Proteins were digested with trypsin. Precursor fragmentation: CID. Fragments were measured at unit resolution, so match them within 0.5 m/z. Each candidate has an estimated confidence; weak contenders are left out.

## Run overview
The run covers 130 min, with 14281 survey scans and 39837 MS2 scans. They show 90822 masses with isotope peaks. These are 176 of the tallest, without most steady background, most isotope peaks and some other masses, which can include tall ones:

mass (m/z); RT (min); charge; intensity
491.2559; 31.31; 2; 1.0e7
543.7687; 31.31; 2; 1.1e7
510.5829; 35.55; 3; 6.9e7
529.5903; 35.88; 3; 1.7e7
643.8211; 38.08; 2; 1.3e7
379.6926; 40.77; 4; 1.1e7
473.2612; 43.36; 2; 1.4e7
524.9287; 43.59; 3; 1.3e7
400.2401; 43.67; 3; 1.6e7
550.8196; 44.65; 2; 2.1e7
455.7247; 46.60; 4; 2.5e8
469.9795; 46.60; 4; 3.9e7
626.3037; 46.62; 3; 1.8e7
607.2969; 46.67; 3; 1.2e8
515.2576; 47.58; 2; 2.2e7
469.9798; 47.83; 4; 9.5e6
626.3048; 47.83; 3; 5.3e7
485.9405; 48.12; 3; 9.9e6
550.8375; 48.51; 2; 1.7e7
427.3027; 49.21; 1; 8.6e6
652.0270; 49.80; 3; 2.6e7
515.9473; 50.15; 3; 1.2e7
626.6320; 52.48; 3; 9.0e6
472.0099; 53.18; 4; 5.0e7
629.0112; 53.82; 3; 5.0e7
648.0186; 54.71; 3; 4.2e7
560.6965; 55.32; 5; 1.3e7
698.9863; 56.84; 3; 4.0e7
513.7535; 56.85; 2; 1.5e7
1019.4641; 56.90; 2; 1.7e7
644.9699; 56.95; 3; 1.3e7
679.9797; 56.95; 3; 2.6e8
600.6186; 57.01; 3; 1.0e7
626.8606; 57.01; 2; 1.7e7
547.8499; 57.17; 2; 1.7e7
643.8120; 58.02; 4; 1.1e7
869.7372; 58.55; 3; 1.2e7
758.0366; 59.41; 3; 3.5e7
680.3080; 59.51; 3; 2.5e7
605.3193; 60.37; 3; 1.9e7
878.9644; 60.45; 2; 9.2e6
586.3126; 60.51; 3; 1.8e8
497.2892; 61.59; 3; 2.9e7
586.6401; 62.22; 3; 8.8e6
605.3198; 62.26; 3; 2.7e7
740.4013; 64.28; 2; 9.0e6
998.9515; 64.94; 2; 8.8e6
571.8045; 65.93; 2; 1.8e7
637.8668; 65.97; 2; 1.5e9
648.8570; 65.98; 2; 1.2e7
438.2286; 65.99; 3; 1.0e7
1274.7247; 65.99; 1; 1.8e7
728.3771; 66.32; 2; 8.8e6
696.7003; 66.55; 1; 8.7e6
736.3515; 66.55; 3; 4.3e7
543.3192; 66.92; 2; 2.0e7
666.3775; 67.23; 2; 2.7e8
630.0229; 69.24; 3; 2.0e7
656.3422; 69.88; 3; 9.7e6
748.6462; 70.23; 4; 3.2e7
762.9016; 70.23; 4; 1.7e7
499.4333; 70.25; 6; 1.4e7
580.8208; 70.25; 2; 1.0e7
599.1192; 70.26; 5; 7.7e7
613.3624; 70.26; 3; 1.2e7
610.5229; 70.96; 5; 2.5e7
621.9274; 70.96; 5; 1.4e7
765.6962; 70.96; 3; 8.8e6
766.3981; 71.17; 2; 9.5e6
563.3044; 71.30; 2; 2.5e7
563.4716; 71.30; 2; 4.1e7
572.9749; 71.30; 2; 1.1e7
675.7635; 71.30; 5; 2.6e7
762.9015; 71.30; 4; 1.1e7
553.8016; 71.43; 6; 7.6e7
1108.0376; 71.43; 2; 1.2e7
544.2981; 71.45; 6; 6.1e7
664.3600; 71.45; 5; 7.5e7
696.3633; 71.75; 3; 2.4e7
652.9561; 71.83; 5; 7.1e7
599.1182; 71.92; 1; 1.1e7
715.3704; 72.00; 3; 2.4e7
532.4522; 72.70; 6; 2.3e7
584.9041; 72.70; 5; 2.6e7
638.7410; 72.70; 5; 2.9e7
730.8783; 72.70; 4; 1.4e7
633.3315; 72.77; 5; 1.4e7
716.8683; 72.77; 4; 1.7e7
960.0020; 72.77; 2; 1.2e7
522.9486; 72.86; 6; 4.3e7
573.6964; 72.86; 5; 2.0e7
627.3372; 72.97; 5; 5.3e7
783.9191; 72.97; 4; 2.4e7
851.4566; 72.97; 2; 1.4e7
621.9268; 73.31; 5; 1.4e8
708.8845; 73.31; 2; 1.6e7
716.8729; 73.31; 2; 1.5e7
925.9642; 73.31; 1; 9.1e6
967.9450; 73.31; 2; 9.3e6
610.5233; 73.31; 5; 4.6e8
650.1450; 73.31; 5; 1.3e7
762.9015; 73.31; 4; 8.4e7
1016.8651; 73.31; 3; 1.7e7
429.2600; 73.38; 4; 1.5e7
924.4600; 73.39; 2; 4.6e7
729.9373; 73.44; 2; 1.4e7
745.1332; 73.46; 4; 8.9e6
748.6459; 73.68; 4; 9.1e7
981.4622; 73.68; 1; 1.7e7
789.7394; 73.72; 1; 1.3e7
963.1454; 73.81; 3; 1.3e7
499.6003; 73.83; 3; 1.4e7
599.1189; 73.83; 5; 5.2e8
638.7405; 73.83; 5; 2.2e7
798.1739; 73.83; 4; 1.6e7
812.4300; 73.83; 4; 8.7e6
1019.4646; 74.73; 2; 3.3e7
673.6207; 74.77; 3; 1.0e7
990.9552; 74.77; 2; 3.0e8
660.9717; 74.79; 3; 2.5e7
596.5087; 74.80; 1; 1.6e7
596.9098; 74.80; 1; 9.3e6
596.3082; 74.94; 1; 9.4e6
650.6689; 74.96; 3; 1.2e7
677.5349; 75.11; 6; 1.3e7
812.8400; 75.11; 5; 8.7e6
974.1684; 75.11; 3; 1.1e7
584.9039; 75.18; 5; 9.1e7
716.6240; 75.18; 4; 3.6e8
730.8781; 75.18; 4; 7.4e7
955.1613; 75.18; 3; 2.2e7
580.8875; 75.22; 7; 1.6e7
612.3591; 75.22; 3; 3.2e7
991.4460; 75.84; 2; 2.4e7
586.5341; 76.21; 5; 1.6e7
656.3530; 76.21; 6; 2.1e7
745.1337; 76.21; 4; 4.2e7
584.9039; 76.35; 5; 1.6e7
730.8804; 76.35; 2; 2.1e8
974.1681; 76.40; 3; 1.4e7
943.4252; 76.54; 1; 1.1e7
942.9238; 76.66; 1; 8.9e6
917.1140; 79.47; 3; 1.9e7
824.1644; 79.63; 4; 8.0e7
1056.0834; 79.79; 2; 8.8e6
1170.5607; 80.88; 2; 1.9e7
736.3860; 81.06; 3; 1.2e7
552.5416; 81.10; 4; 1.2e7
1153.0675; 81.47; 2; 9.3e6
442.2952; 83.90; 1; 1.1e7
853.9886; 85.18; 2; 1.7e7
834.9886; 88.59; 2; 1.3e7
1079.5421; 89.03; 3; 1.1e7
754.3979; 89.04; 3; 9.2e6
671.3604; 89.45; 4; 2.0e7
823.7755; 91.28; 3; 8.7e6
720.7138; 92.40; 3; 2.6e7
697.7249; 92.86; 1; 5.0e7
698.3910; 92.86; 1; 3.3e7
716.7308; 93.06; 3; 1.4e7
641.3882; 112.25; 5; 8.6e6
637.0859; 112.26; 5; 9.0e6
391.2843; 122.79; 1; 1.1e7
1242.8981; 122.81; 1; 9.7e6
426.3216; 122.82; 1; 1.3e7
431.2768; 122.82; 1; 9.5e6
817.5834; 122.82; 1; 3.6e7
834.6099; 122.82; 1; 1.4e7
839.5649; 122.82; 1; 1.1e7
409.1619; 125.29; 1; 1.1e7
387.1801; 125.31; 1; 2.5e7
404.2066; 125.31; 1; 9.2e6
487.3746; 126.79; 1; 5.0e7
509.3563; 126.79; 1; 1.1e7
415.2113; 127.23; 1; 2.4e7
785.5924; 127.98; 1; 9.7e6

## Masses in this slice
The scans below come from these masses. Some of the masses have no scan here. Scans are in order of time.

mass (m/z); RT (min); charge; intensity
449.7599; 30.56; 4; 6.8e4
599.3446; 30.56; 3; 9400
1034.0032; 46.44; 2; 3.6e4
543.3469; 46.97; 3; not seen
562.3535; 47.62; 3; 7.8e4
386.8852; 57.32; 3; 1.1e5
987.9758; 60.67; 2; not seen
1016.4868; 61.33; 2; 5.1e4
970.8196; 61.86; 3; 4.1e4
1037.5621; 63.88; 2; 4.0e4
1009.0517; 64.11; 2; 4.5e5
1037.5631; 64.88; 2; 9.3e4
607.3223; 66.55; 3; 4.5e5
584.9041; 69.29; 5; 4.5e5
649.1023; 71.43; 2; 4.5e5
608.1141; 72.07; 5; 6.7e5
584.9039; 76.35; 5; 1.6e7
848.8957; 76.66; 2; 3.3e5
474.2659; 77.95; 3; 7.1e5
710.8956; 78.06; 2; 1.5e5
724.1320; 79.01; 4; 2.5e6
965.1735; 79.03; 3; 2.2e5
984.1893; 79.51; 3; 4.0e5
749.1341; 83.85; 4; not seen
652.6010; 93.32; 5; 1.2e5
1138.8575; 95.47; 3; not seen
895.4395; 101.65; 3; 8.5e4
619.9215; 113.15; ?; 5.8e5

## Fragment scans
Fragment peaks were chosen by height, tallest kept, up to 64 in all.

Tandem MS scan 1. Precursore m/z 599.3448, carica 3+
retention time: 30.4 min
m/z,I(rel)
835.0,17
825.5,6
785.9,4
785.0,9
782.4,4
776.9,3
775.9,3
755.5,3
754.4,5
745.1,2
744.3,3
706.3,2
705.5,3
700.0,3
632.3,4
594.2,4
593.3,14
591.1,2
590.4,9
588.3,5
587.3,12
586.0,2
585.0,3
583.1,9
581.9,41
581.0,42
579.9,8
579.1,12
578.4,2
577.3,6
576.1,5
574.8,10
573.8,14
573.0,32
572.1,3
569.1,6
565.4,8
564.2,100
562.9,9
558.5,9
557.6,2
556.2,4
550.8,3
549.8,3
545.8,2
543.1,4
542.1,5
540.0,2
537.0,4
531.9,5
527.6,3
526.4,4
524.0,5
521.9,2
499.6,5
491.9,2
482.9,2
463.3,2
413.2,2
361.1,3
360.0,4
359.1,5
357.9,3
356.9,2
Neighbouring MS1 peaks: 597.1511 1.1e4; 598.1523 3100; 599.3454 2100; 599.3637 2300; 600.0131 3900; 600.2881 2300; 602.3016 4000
Peak identities: 593.3 precursor-H2O+++; 744.3 y7; 785.0 y14++
First choice: KVIQYLAHVASSHKSK
Est. probability: 90%

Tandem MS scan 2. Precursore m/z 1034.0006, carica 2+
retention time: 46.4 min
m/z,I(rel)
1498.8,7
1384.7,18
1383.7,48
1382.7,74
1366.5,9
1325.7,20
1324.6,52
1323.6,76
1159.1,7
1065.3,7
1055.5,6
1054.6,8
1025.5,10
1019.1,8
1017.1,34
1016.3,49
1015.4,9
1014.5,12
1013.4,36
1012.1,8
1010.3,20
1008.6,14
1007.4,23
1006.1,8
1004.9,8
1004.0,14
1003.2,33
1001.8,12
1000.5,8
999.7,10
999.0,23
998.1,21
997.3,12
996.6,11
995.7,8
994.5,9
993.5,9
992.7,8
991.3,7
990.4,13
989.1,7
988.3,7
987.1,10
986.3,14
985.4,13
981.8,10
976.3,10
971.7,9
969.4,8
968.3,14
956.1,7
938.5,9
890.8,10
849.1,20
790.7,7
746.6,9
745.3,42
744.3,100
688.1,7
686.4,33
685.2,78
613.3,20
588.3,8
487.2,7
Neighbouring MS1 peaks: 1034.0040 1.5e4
Peak identities: no ion series assigned
First choice: no confident match

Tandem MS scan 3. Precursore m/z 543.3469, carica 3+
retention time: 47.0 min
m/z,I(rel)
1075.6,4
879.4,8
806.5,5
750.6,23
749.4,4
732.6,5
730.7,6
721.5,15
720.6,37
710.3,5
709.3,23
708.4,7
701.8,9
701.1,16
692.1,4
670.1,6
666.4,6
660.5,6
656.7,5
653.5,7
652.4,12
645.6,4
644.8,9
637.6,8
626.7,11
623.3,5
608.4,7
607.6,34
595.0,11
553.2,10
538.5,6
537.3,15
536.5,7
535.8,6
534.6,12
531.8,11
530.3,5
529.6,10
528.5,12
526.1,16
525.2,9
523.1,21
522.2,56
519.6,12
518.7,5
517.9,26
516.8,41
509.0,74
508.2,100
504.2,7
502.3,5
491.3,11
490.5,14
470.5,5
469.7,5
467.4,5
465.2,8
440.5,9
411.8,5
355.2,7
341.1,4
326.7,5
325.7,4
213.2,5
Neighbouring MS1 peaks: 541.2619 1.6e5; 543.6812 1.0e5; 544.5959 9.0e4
Peak identities: 325.7 b6++; 341.1 b3; 355.2 y7++; 411.8 y8++; 440.5 y9++; 528.5 b11-H2O++; 553.2 b5; 595.0 y12++; 644.8 y13++; 652.4 y6; 701.1 y14++; 709.3 y7; 710.3 y7 13C; 749.4 b7; 750.6 y15++; 806.5 b8; 879.4 y9; 1075.6 y11
First choice: KVIVIPVGIGPHASLK
Est. probability: 99%

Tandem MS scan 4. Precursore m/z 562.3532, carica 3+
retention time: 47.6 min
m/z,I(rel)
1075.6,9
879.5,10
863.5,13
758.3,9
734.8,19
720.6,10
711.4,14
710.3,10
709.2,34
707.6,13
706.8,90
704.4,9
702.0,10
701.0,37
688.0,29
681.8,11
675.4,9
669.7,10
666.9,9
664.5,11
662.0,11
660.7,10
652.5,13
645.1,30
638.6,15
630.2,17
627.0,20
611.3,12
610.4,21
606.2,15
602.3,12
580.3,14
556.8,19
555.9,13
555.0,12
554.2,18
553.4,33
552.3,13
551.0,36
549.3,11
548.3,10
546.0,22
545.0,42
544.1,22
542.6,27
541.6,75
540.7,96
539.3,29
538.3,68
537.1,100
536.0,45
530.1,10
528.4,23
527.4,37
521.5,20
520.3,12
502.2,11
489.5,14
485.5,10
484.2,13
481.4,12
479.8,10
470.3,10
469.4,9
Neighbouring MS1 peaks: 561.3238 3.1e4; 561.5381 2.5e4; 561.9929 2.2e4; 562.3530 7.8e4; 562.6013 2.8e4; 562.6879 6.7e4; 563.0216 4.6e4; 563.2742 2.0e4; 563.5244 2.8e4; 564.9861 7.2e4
Peak identities: 610.4 b5; 652.5 y6; 701.0 y14++; 709.2 y7; 710.3 y7 13C; 863.5 b8; 879.5 y9; 1075.6 y11
First choice: (cam)-KVIVIPVGIGPHASLK
Est. probability: 20%
Alternatives: K(cam)VIVIPVGIGPHASLK (15%)

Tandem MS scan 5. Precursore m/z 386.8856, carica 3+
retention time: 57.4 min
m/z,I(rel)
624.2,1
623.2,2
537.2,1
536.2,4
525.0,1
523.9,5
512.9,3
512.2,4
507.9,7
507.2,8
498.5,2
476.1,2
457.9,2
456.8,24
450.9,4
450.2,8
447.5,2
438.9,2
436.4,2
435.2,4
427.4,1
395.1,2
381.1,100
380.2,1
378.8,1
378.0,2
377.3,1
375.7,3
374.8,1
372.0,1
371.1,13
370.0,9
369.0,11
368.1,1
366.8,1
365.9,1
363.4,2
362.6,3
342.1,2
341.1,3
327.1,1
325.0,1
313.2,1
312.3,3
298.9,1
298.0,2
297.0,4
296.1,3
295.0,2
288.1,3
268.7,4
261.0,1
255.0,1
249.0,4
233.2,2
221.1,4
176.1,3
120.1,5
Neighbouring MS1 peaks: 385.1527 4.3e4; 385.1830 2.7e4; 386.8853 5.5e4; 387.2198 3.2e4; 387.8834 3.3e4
Peak identities: 120.1 imm F; 268.7 y4++; 288.1 y2; 312.3 b5++; 362.6 b6++; 381.1 precursor-H2O+++; 435.2 y3; 536.2 y4; 537.2 y4 13C; 623.2 b5
First choice: (cam)-AHPLFTFLR
Est. probability: 50%
Alternatives: AH(cam)PLFTFLR (15%)

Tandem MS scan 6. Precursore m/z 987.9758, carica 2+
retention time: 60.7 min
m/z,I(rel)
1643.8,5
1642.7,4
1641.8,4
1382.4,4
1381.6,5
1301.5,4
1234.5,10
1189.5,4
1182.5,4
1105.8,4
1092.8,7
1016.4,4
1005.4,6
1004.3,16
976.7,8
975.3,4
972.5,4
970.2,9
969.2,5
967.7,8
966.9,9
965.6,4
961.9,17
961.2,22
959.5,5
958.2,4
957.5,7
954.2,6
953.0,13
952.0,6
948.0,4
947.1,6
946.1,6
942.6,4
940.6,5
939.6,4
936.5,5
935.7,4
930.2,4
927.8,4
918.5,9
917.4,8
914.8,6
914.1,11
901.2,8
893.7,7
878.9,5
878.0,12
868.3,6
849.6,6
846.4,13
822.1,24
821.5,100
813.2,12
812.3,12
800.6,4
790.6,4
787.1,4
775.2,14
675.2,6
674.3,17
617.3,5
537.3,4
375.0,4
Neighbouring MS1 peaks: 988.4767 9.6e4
Peak identities: 617.3 y5; 674.3 y6; 675.2 y6 13C; 775.2 y7; 812.3 y15-H2O++; 821.5 y15++; 846.4 y8; 878.0 y16++; 917.4 y9; 1004.3 y10; 1005.4 y10 13C; 1182.5 b11-H2O; 1234.5 y12; 1301.5 b12; 1381.6 y13; 1382.4 y13 13C; 1641.8 y15; 1642.7 y15 13C
First choice: YGIPYFETSAATGQNVEK
Est. probability: 99%

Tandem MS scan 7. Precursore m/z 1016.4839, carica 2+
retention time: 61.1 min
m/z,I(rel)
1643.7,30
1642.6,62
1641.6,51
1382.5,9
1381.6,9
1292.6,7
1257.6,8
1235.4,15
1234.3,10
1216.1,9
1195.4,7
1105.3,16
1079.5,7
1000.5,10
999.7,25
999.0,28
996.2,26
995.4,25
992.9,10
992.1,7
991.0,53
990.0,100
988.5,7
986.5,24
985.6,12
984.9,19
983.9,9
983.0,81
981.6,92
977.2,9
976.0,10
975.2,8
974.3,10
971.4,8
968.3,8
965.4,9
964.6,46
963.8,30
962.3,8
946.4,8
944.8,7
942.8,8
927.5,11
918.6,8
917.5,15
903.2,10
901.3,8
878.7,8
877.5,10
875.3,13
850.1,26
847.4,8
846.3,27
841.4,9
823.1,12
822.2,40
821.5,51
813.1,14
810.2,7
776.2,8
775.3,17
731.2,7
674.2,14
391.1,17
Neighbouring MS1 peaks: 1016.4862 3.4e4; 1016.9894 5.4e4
Compared with scan 6, the neutral mass is about 57.02 Da heavier. The peaks in common include that scan's y6, y7, y8, y9, y13, y15 and y15++.
Peak identities: 391.1 b3; 674.2 y6; 775.3 y7; 776.2 y7 13C; 821.5 y15++; 846.3 y8; 847.4 y8 13C; 917.5 y9; 918.6 y9 13C; 1381.6 y13; 1382.5 y13 13C; 1641.6 y15; 1642.6 y15 13C
First choice: (cam)-YGIPYFETSAATGQNVEK
Est. probability: 70%

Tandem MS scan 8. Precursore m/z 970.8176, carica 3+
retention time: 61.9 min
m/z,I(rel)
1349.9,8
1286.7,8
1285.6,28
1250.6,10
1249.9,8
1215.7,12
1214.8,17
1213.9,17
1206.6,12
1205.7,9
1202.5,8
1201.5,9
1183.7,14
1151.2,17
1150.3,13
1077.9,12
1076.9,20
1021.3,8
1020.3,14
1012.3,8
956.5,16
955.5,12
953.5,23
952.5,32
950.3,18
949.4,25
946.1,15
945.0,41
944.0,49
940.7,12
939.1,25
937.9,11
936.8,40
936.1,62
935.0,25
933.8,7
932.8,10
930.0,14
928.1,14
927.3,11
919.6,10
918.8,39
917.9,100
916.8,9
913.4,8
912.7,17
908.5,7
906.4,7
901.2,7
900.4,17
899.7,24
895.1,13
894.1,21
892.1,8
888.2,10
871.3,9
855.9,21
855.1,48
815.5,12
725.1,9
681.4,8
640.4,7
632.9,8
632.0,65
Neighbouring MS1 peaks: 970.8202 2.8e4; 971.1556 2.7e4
Peak identities: 632.0 y11++; 681.4 y12++; 725.1 y13++; 855.1 y15++; 871.3 b8; 912.7 y16++; 1076.9 y19++; 1214.8 y21++; 1250.6 y22++; 1285.6 y23++; 1349.9 y24++
First choice: LVQAAQM(ox)LQ(deam)SDPYSVPARDYLIDGSR
Est. probability: 45%
Alternatives: LVQAAQ(deam)M(ox)LQSDPYSVPARDYLIDGSR (15%); LVQAAQM(ox)LQSDPYSVPARDYLIDGSR via the M+1 peak (10%)

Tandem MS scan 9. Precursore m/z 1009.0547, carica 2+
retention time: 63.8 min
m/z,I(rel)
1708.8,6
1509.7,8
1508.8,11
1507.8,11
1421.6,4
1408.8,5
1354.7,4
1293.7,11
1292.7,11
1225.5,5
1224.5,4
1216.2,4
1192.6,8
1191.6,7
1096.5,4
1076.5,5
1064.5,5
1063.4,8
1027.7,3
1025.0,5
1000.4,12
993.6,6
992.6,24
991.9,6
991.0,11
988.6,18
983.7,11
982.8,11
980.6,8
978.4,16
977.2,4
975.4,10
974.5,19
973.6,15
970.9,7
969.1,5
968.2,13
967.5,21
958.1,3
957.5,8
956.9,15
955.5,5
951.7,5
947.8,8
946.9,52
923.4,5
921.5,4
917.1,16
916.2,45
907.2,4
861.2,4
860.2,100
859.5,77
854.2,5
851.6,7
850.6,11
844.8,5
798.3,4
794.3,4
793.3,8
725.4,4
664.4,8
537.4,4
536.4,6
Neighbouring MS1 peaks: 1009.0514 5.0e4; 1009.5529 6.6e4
Peak identities: 536.4 y4; 664.4 y6; 725.4 b7; 793.3 y7; 794.3 y7 13C; 850.6 y16-H2O++; 859.5 y16++; 916.2 y17++; 921.5 y8; 974.5 y9-H2O; 975.4 y9-H2O 13C; 992.6 y9; 993.6 y9 13C; 1063.4 y10; 1064.5 y10 13C; 1096.5 b11; 1191.6 y11; 1224.5 b12; 1292.7 y12; 1293.7 y12 13C; 1507.8 y14; 1508.8 y14 13C
First choice: SVLPISQTQAAQEGALLYK
Est. probability: 99%

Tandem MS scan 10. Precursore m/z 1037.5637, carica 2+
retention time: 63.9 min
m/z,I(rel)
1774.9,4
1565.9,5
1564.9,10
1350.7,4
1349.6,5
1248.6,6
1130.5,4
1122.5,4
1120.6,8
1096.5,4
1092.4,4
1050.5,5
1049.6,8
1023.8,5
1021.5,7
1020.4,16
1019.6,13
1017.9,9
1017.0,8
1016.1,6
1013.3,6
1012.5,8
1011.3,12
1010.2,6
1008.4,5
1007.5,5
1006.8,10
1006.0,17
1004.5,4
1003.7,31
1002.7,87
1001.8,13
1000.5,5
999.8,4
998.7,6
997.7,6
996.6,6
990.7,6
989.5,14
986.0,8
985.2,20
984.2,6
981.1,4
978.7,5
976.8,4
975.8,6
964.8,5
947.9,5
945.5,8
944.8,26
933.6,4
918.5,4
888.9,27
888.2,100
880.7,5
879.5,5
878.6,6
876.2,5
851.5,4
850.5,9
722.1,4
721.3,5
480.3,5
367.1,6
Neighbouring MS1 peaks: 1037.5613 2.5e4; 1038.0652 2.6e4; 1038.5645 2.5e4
Peak identities: no ion series assigned
First choice: unassigned

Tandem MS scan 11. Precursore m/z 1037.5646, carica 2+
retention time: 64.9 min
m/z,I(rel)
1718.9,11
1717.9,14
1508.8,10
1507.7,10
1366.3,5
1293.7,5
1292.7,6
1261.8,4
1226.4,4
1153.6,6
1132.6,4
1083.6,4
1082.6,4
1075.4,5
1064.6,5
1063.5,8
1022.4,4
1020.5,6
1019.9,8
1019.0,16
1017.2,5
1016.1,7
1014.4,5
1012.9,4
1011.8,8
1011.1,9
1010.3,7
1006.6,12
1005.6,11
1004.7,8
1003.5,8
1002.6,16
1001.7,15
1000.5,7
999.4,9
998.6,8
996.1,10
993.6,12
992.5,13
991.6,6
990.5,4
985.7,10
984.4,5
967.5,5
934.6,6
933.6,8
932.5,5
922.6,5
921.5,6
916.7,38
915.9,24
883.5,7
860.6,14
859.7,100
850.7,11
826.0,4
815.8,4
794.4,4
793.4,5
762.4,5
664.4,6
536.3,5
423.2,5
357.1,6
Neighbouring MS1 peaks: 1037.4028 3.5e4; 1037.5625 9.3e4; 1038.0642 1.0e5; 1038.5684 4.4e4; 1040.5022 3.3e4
Relative to scan 9, this peptide measures about 57.02 Da heavier. Recurring here: scan 9's y7, y8, y9, y10, y12, y14, y16++ and y17++. Shifted by that mass: scan 9's b11 to 1153.6.
Peak identities: 357.1 b3; 423.2 y3; 536.3 y4; 664.4 y6; 793.4 y7; 859.7 y16++; 883.5 b8; 915.9 y17++; 921.5 y8; 992.5 y9; 1063.5 y10; 1082.6 b10; 1153.6 b11; 1292.7 y12; 1293.7 y12 13C; 1507.7 y14; 1508.8 y14 13C; 1717.9 y16; 1718.9 y16 13C
First choice: (cam)-SVLPISQTQAAQEGALLYK
Est. probability: 70%

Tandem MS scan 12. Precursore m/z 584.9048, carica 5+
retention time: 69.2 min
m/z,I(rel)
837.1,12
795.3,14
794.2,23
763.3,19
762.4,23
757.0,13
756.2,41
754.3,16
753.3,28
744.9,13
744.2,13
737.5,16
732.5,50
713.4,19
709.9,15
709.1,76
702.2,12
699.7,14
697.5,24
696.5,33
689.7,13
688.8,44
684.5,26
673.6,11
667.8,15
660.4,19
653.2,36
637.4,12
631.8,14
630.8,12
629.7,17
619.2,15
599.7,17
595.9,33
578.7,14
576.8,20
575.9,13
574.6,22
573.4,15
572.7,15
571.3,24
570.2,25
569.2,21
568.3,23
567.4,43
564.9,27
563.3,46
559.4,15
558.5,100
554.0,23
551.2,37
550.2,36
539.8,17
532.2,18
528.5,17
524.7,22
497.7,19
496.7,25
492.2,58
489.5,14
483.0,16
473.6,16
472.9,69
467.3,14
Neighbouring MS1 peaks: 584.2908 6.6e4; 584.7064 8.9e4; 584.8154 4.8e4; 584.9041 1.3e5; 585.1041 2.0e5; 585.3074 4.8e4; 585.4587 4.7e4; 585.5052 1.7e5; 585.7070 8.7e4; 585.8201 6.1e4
Peak identities: no ion series assigned
First choice: no confident match

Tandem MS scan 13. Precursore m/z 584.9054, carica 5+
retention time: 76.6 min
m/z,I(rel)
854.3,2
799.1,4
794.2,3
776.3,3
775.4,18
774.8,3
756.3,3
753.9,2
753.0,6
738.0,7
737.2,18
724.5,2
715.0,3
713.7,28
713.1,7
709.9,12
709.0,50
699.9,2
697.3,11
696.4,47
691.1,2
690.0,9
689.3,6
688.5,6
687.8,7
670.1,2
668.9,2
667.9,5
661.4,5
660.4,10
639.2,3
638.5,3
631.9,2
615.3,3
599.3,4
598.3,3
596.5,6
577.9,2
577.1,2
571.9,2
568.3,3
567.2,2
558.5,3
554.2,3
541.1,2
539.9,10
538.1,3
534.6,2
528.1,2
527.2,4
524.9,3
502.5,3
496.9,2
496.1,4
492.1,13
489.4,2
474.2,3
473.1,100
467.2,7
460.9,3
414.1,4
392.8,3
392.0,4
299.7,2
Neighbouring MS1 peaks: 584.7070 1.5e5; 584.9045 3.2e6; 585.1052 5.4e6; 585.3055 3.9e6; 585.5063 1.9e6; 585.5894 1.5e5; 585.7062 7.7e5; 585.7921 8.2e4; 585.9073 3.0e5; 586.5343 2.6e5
Peak identities: 473.1 y14+++; 492.1 y4; 527.2 b5; 539.9 y10++; 598.3 b6; 660.4 y13++; 690.0 y20+++; 696.4 b14++; 709.0 y14++; 713.7 y21+++; 737.2 y22+++; 775.4 y23+++
First choice: (cam)-VADALANAAGHLDDLPGALSALSDLHAHK
Est. probability: 70%
Alternatives: VAD(cam)ALANAAGHLDDLPGALSALSDLHAHK (5%)

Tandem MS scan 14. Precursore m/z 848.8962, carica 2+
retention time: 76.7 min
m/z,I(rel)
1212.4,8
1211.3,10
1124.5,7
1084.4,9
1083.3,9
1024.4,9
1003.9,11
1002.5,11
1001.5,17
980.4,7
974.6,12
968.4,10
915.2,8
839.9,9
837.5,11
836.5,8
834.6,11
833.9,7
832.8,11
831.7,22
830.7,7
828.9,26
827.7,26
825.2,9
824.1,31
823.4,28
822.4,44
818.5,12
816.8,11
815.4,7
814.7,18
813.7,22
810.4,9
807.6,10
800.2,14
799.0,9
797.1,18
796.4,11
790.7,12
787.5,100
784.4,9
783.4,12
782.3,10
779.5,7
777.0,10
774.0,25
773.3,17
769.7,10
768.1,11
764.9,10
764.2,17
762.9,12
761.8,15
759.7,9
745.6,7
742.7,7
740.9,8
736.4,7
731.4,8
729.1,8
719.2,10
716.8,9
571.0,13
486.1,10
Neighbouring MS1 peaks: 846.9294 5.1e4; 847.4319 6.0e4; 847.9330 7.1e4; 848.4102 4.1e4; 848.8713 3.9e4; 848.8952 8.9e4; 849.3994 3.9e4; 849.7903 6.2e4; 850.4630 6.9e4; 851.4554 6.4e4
Peak identities: 486.1 b4; 782.3 y6; 839.9 precursor-H2O++; 968.4 y8; 1083.3 y9
First choice: (cam)-DSLLQDGEFTMDLR
Est. probability: 35%

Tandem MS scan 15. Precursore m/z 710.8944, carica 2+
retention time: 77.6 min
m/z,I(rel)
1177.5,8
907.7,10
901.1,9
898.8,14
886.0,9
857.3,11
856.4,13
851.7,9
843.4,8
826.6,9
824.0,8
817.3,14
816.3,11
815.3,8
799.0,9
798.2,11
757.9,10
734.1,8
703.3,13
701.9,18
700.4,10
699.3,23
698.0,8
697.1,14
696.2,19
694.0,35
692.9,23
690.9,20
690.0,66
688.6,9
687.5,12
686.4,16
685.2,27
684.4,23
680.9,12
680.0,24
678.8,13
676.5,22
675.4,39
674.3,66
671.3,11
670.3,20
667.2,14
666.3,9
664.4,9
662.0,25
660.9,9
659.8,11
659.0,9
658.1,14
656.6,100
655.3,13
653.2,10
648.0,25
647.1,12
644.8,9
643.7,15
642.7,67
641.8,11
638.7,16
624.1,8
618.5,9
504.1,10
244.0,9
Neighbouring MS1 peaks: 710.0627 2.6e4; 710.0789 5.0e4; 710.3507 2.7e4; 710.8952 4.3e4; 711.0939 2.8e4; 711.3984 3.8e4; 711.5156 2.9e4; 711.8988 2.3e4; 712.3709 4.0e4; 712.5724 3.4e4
Peak identities: no ion series assigned
First choice: no confident match

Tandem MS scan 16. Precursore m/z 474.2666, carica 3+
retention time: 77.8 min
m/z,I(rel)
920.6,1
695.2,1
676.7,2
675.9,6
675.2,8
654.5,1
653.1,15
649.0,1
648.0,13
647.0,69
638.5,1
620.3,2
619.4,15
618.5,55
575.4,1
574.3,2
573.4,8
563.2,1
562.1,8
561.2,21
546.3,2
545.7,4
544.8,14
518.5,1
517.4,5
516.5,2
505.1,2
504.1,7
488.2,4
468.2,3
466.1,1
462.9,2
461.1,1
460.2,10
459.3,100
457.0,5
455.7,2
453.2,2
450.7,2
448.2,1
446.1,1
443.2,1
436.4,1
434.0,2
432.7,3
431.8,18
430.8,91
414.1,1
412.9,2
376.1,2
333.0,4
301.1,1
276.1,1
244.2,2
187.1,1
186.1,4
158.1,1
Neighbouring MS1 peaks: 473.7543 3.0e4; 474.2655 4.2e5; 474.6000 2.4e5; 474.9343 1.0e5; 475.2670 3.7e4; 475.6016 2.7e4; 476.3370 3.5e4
Peak identities: 186.1 b2; 244.2 y2; 333.0 b3; 430.8 y7++; 459.3 b8++; 468.2 precursor-H2O+++; 488.2 y8++; 504.1 y4; 505.1 y4 13C; 544.8 y9++; 561.2 b5; 562.1 b5 13C; 618.5 y10++; 647.0 y11++
First choice: (cam)-AGFLDLKDFLPK
Est. probability: 70%

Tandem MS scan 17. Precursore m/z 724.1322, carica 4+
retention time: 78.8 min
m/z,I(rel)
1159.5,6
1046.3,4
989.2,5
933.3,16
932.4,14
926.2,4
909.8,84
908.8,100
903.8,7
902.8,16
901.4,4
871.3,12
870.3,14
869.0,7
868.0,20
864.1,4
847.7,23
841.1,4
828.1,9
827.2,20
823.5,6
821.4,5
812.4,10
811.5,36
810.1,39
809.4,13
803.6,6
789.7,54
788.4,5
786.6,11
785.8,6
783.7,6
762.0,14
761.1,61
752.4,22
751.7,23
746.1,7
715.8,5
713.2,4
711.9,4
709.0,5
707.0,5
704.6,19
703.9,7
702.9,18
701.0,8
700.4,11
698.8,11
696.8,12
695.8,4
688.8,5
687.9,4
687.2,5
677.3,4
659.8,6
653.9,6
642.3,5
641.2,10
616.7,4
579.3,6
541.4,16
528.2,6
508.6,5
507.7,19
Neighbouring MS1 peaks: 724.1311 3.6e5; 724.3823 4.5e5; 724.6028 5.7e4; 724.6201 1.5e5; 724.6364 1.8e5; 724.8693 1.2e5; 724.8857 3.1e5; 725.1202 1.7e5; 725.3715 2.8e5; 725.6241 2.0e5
Peak identities: 507.7 y13+++; 528.2 b5; 541.4 y14+++; 641.2 b6; 642.3 b6 13C; 702.9 y18+++; 761.1 y13++; 788.4 b7; 789.7 y20+++; 811.5 y14++; 827.2 y21+++; 868.0 y15++; 870.3 y22+++; 908.8 y23+++; 932.4 y24+++; 933.3 b17++; 1159.5 b10
First choice: VADELLFEELLTPEGAHIRQELNTR
Est. probability: 99%

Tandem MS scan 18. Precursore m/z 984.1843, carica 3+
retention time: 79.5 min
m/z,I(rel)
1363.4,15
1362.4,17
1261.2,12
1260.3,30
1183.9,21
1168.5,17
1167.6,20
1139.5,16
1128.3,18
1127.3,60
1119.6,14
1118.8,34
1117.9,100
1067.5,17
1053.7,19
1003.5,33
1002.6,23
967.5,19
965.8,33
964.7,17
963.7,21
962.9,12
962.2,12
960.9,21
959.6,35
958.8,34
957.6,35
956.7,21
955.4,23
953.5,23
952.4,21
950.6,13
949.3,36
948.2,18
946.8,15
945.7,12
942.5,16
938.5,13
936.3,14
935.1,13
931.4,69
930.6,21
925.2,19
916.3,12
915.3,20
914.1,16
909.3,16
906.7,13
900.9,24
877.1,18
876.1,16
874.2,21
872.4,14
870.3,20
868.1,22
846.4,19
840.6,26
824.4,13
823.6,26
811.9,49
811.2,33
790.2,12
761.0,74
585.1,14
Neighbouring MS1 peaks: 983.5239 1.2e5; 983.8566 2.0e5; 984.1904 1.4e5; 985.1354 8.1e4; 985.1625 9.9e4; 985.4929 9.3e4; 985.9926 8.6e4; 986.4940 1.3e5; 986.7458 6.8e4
Peak identities: 585.1 b5; 761.0 y13++; 811.9 y14++; 868.1 y15++; 1053.7 y18++; 1127.3 y19++; 1183.9 y20++; 1362.4 y23++
First choice: (cam)-VADELLFEELLTPEGAHIRQELNTR
Est. probability: 25%

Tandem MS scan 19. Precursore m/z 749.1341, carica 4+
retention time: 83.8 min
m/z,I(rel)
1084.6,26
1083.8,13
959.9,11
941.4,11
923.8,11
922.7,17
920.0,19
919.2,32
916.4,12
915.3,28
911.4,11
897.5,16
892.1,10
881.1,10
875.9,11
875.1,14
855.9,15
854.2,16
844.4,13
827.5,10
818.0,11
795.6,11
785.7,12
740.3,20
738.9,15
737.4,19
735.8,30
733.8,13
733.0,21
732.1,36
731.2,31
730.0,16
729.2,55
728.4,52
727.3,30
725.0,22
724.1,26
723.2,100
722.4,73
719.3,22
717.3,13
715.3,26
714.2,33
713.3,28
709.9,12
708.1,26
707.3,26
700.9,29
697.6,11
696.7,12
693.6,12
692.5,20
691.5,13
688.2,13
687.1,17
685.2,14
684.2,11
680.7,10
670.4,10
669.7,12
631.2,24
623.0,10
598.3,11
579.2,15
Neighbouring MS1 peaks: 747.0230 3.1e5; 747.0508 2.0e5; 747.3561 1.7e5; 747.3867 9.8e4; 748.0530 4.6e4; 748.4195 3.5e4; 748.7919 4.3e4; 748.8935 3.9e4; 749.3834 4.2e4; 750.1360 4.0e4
Peak identities: no ion series assigned
First choice: unidentified

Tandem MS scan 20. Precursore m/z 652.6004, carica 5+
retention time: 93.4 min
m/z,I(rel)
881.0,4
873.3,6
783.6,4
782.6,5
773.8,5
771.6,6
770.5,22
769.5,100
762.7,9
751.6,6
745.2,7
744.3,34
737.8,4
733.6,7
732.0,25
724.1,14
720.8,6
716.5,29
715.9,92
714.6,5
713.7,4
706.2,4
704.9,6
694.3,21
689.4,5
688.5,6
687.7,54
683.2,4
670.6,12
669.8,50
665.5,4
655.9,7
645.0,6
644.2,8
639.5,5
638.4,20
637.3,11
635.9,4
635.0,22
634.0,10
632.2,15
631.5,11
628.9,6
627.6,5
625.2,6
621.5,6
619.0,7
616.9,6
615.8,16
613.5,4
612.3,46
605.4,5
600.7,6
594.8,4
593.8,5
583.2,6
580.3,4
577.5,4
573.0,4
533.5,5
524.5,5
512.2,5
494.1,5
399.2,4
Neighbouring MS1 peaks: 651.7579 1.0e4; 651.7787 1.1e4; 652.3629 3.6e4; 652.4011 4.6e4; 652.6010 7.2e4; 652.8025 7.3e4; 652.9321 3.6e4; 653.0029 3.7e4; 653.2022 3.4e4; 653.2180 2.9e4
Peak identities: no ion series assigned
First choice: unidentified

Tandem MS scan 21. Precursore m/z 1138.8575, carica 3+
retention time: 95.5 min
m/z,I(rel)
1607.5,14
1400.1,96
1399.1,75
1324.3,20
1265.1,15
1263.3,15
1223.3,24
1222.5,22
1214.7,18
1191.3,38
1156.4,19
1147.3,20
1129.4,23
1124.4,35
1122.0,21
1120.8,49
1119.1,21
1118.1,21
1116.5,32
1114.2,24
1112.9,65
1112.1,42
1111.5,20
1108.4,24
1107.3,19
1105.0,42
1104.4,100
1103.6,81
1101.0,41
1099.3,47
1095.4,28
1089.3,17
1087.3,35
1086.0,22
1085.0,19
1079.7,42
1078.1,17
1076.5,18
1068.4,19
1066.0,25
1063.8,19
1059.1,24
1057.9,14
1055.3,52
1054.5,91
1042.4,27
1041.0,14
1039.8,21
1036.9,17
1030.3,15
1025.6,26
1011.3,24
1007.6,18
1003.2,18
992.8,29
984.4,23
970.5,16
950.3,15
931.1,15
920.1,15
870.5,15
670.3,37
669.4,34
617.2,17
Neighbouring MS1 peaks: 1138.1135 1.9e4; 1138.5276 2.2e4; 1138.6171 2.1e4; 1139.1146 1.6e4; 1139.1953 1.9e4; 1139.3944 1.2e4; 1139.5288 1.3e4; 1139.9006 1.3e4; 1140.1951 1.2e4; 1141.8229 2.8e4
Peak identities: 617.2 b5; 970.5 b8; 992.8 y17++; 1003.2 b17++; 1042.4 y18++; 1076.5 b18++; 1147.3 y10; 1222.5 y21++; 1399.1 y24++
First choice: DIEQMPQQPTYVQALFDFDPQEDGELGFR via the M+1 peak
Est. probability: 50%
Alternatives: DIEQMPQQPTYVQALFDFDPQ(deam)EDGELGFR (5%)

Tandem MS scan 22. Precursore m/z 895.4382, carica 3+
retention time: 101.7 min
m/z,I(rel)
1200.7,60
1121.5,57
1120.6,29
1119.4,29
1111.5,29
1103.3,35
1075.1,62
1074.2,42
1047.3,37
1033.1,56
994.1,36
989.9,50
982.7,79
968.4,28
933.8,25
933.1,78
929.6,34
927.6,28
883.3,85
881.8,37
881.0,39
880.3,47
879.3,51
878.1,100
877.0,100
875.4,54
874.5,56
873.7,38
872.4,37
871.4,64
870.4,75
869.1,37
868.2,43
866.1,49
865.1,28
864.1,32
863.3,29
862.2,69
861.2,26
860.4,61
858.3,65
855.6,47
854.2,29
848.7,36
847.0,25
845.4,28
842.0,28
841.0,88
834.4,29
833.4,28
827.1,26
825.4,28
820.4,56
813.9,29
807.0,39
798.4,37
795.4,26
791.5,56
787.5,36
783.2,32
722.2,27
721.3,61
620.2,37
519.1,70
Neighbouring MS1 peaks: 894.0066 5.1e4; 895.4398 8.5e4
Peak identities: 519.1 y5; 620.2 y6; 721.3 y7; 722.2 y7 13C; 795.4 b15++; 820.4 y8; 929.6 y17++; 933.1 b17++; 982.7 b18++; 994.1 y18++; 1033.1 b19++
First choice: IDSIVGLEEEAQSFAQFVTTGESAR
Est. probability: 90%

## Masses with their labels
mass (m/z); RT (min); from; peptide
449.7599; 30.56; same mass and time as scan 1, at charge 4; KVIQYLAHVASSHKSK
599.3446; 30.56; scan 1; KVIQYLAHVASSHKSK
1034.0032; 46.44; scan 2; unassigned
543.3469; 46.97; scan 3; KVIVIPVGIGPHASLK
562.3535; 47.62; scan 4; (cam)-KVIVIPVGIGPHASLK (only a guess)
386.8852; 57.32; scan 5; (cam)-AHPLFTFLR (only a guess)
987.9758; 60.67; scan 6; YGIPYFETSAATGQNVEK
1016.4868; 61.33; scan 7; (cam)-YGIPYFETSAATGQNVEK (uncertain)
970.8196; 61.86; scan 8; LVQAAQM(ox)LQ(deam)SDPYSVPARDYLIDGSR (only a guess)
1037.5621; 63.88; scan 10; unassigned
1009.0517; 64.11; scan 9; SVLPISQTQAAQEGALLYK
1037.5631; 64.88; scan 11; (cam)-SVLPISQTQAAQEGALLYK (uncertain)
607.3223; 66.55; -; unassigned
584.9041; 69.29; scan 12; unassigned
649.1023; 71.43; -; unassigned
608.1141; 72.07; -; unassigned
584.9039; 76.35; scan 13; (cam)-VADALANAAGHLDDLPGALSALSDLHAHK (uncertain)
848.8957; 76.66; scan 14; (cam)-DSLLQDGEFTMDLR (only a guess)
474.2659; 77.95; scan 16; (cam)-AGFLDLKDFLPK (uncertain)
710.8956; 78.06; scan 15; unassigned
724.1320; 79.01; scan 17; VADELLFEELLTPEGAHIRQELNTR
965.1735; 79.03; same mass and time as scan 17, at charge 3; VADELLFEELLTPEGAHIRQELNTR
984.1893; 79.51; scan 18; (cam)-VADELLFEELLTPEGAHIRQELNTR (only a guess)
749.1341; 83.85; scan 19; unassigned
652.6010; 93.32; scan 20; unassigned
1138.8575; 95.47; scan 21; DIEQMPQQPTYVQALFDFDPQEDGELGFR via the M+1 peak (only a guess)
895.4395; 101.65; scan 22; IDSIVGLEEEAQSFAQFVTTGESAR
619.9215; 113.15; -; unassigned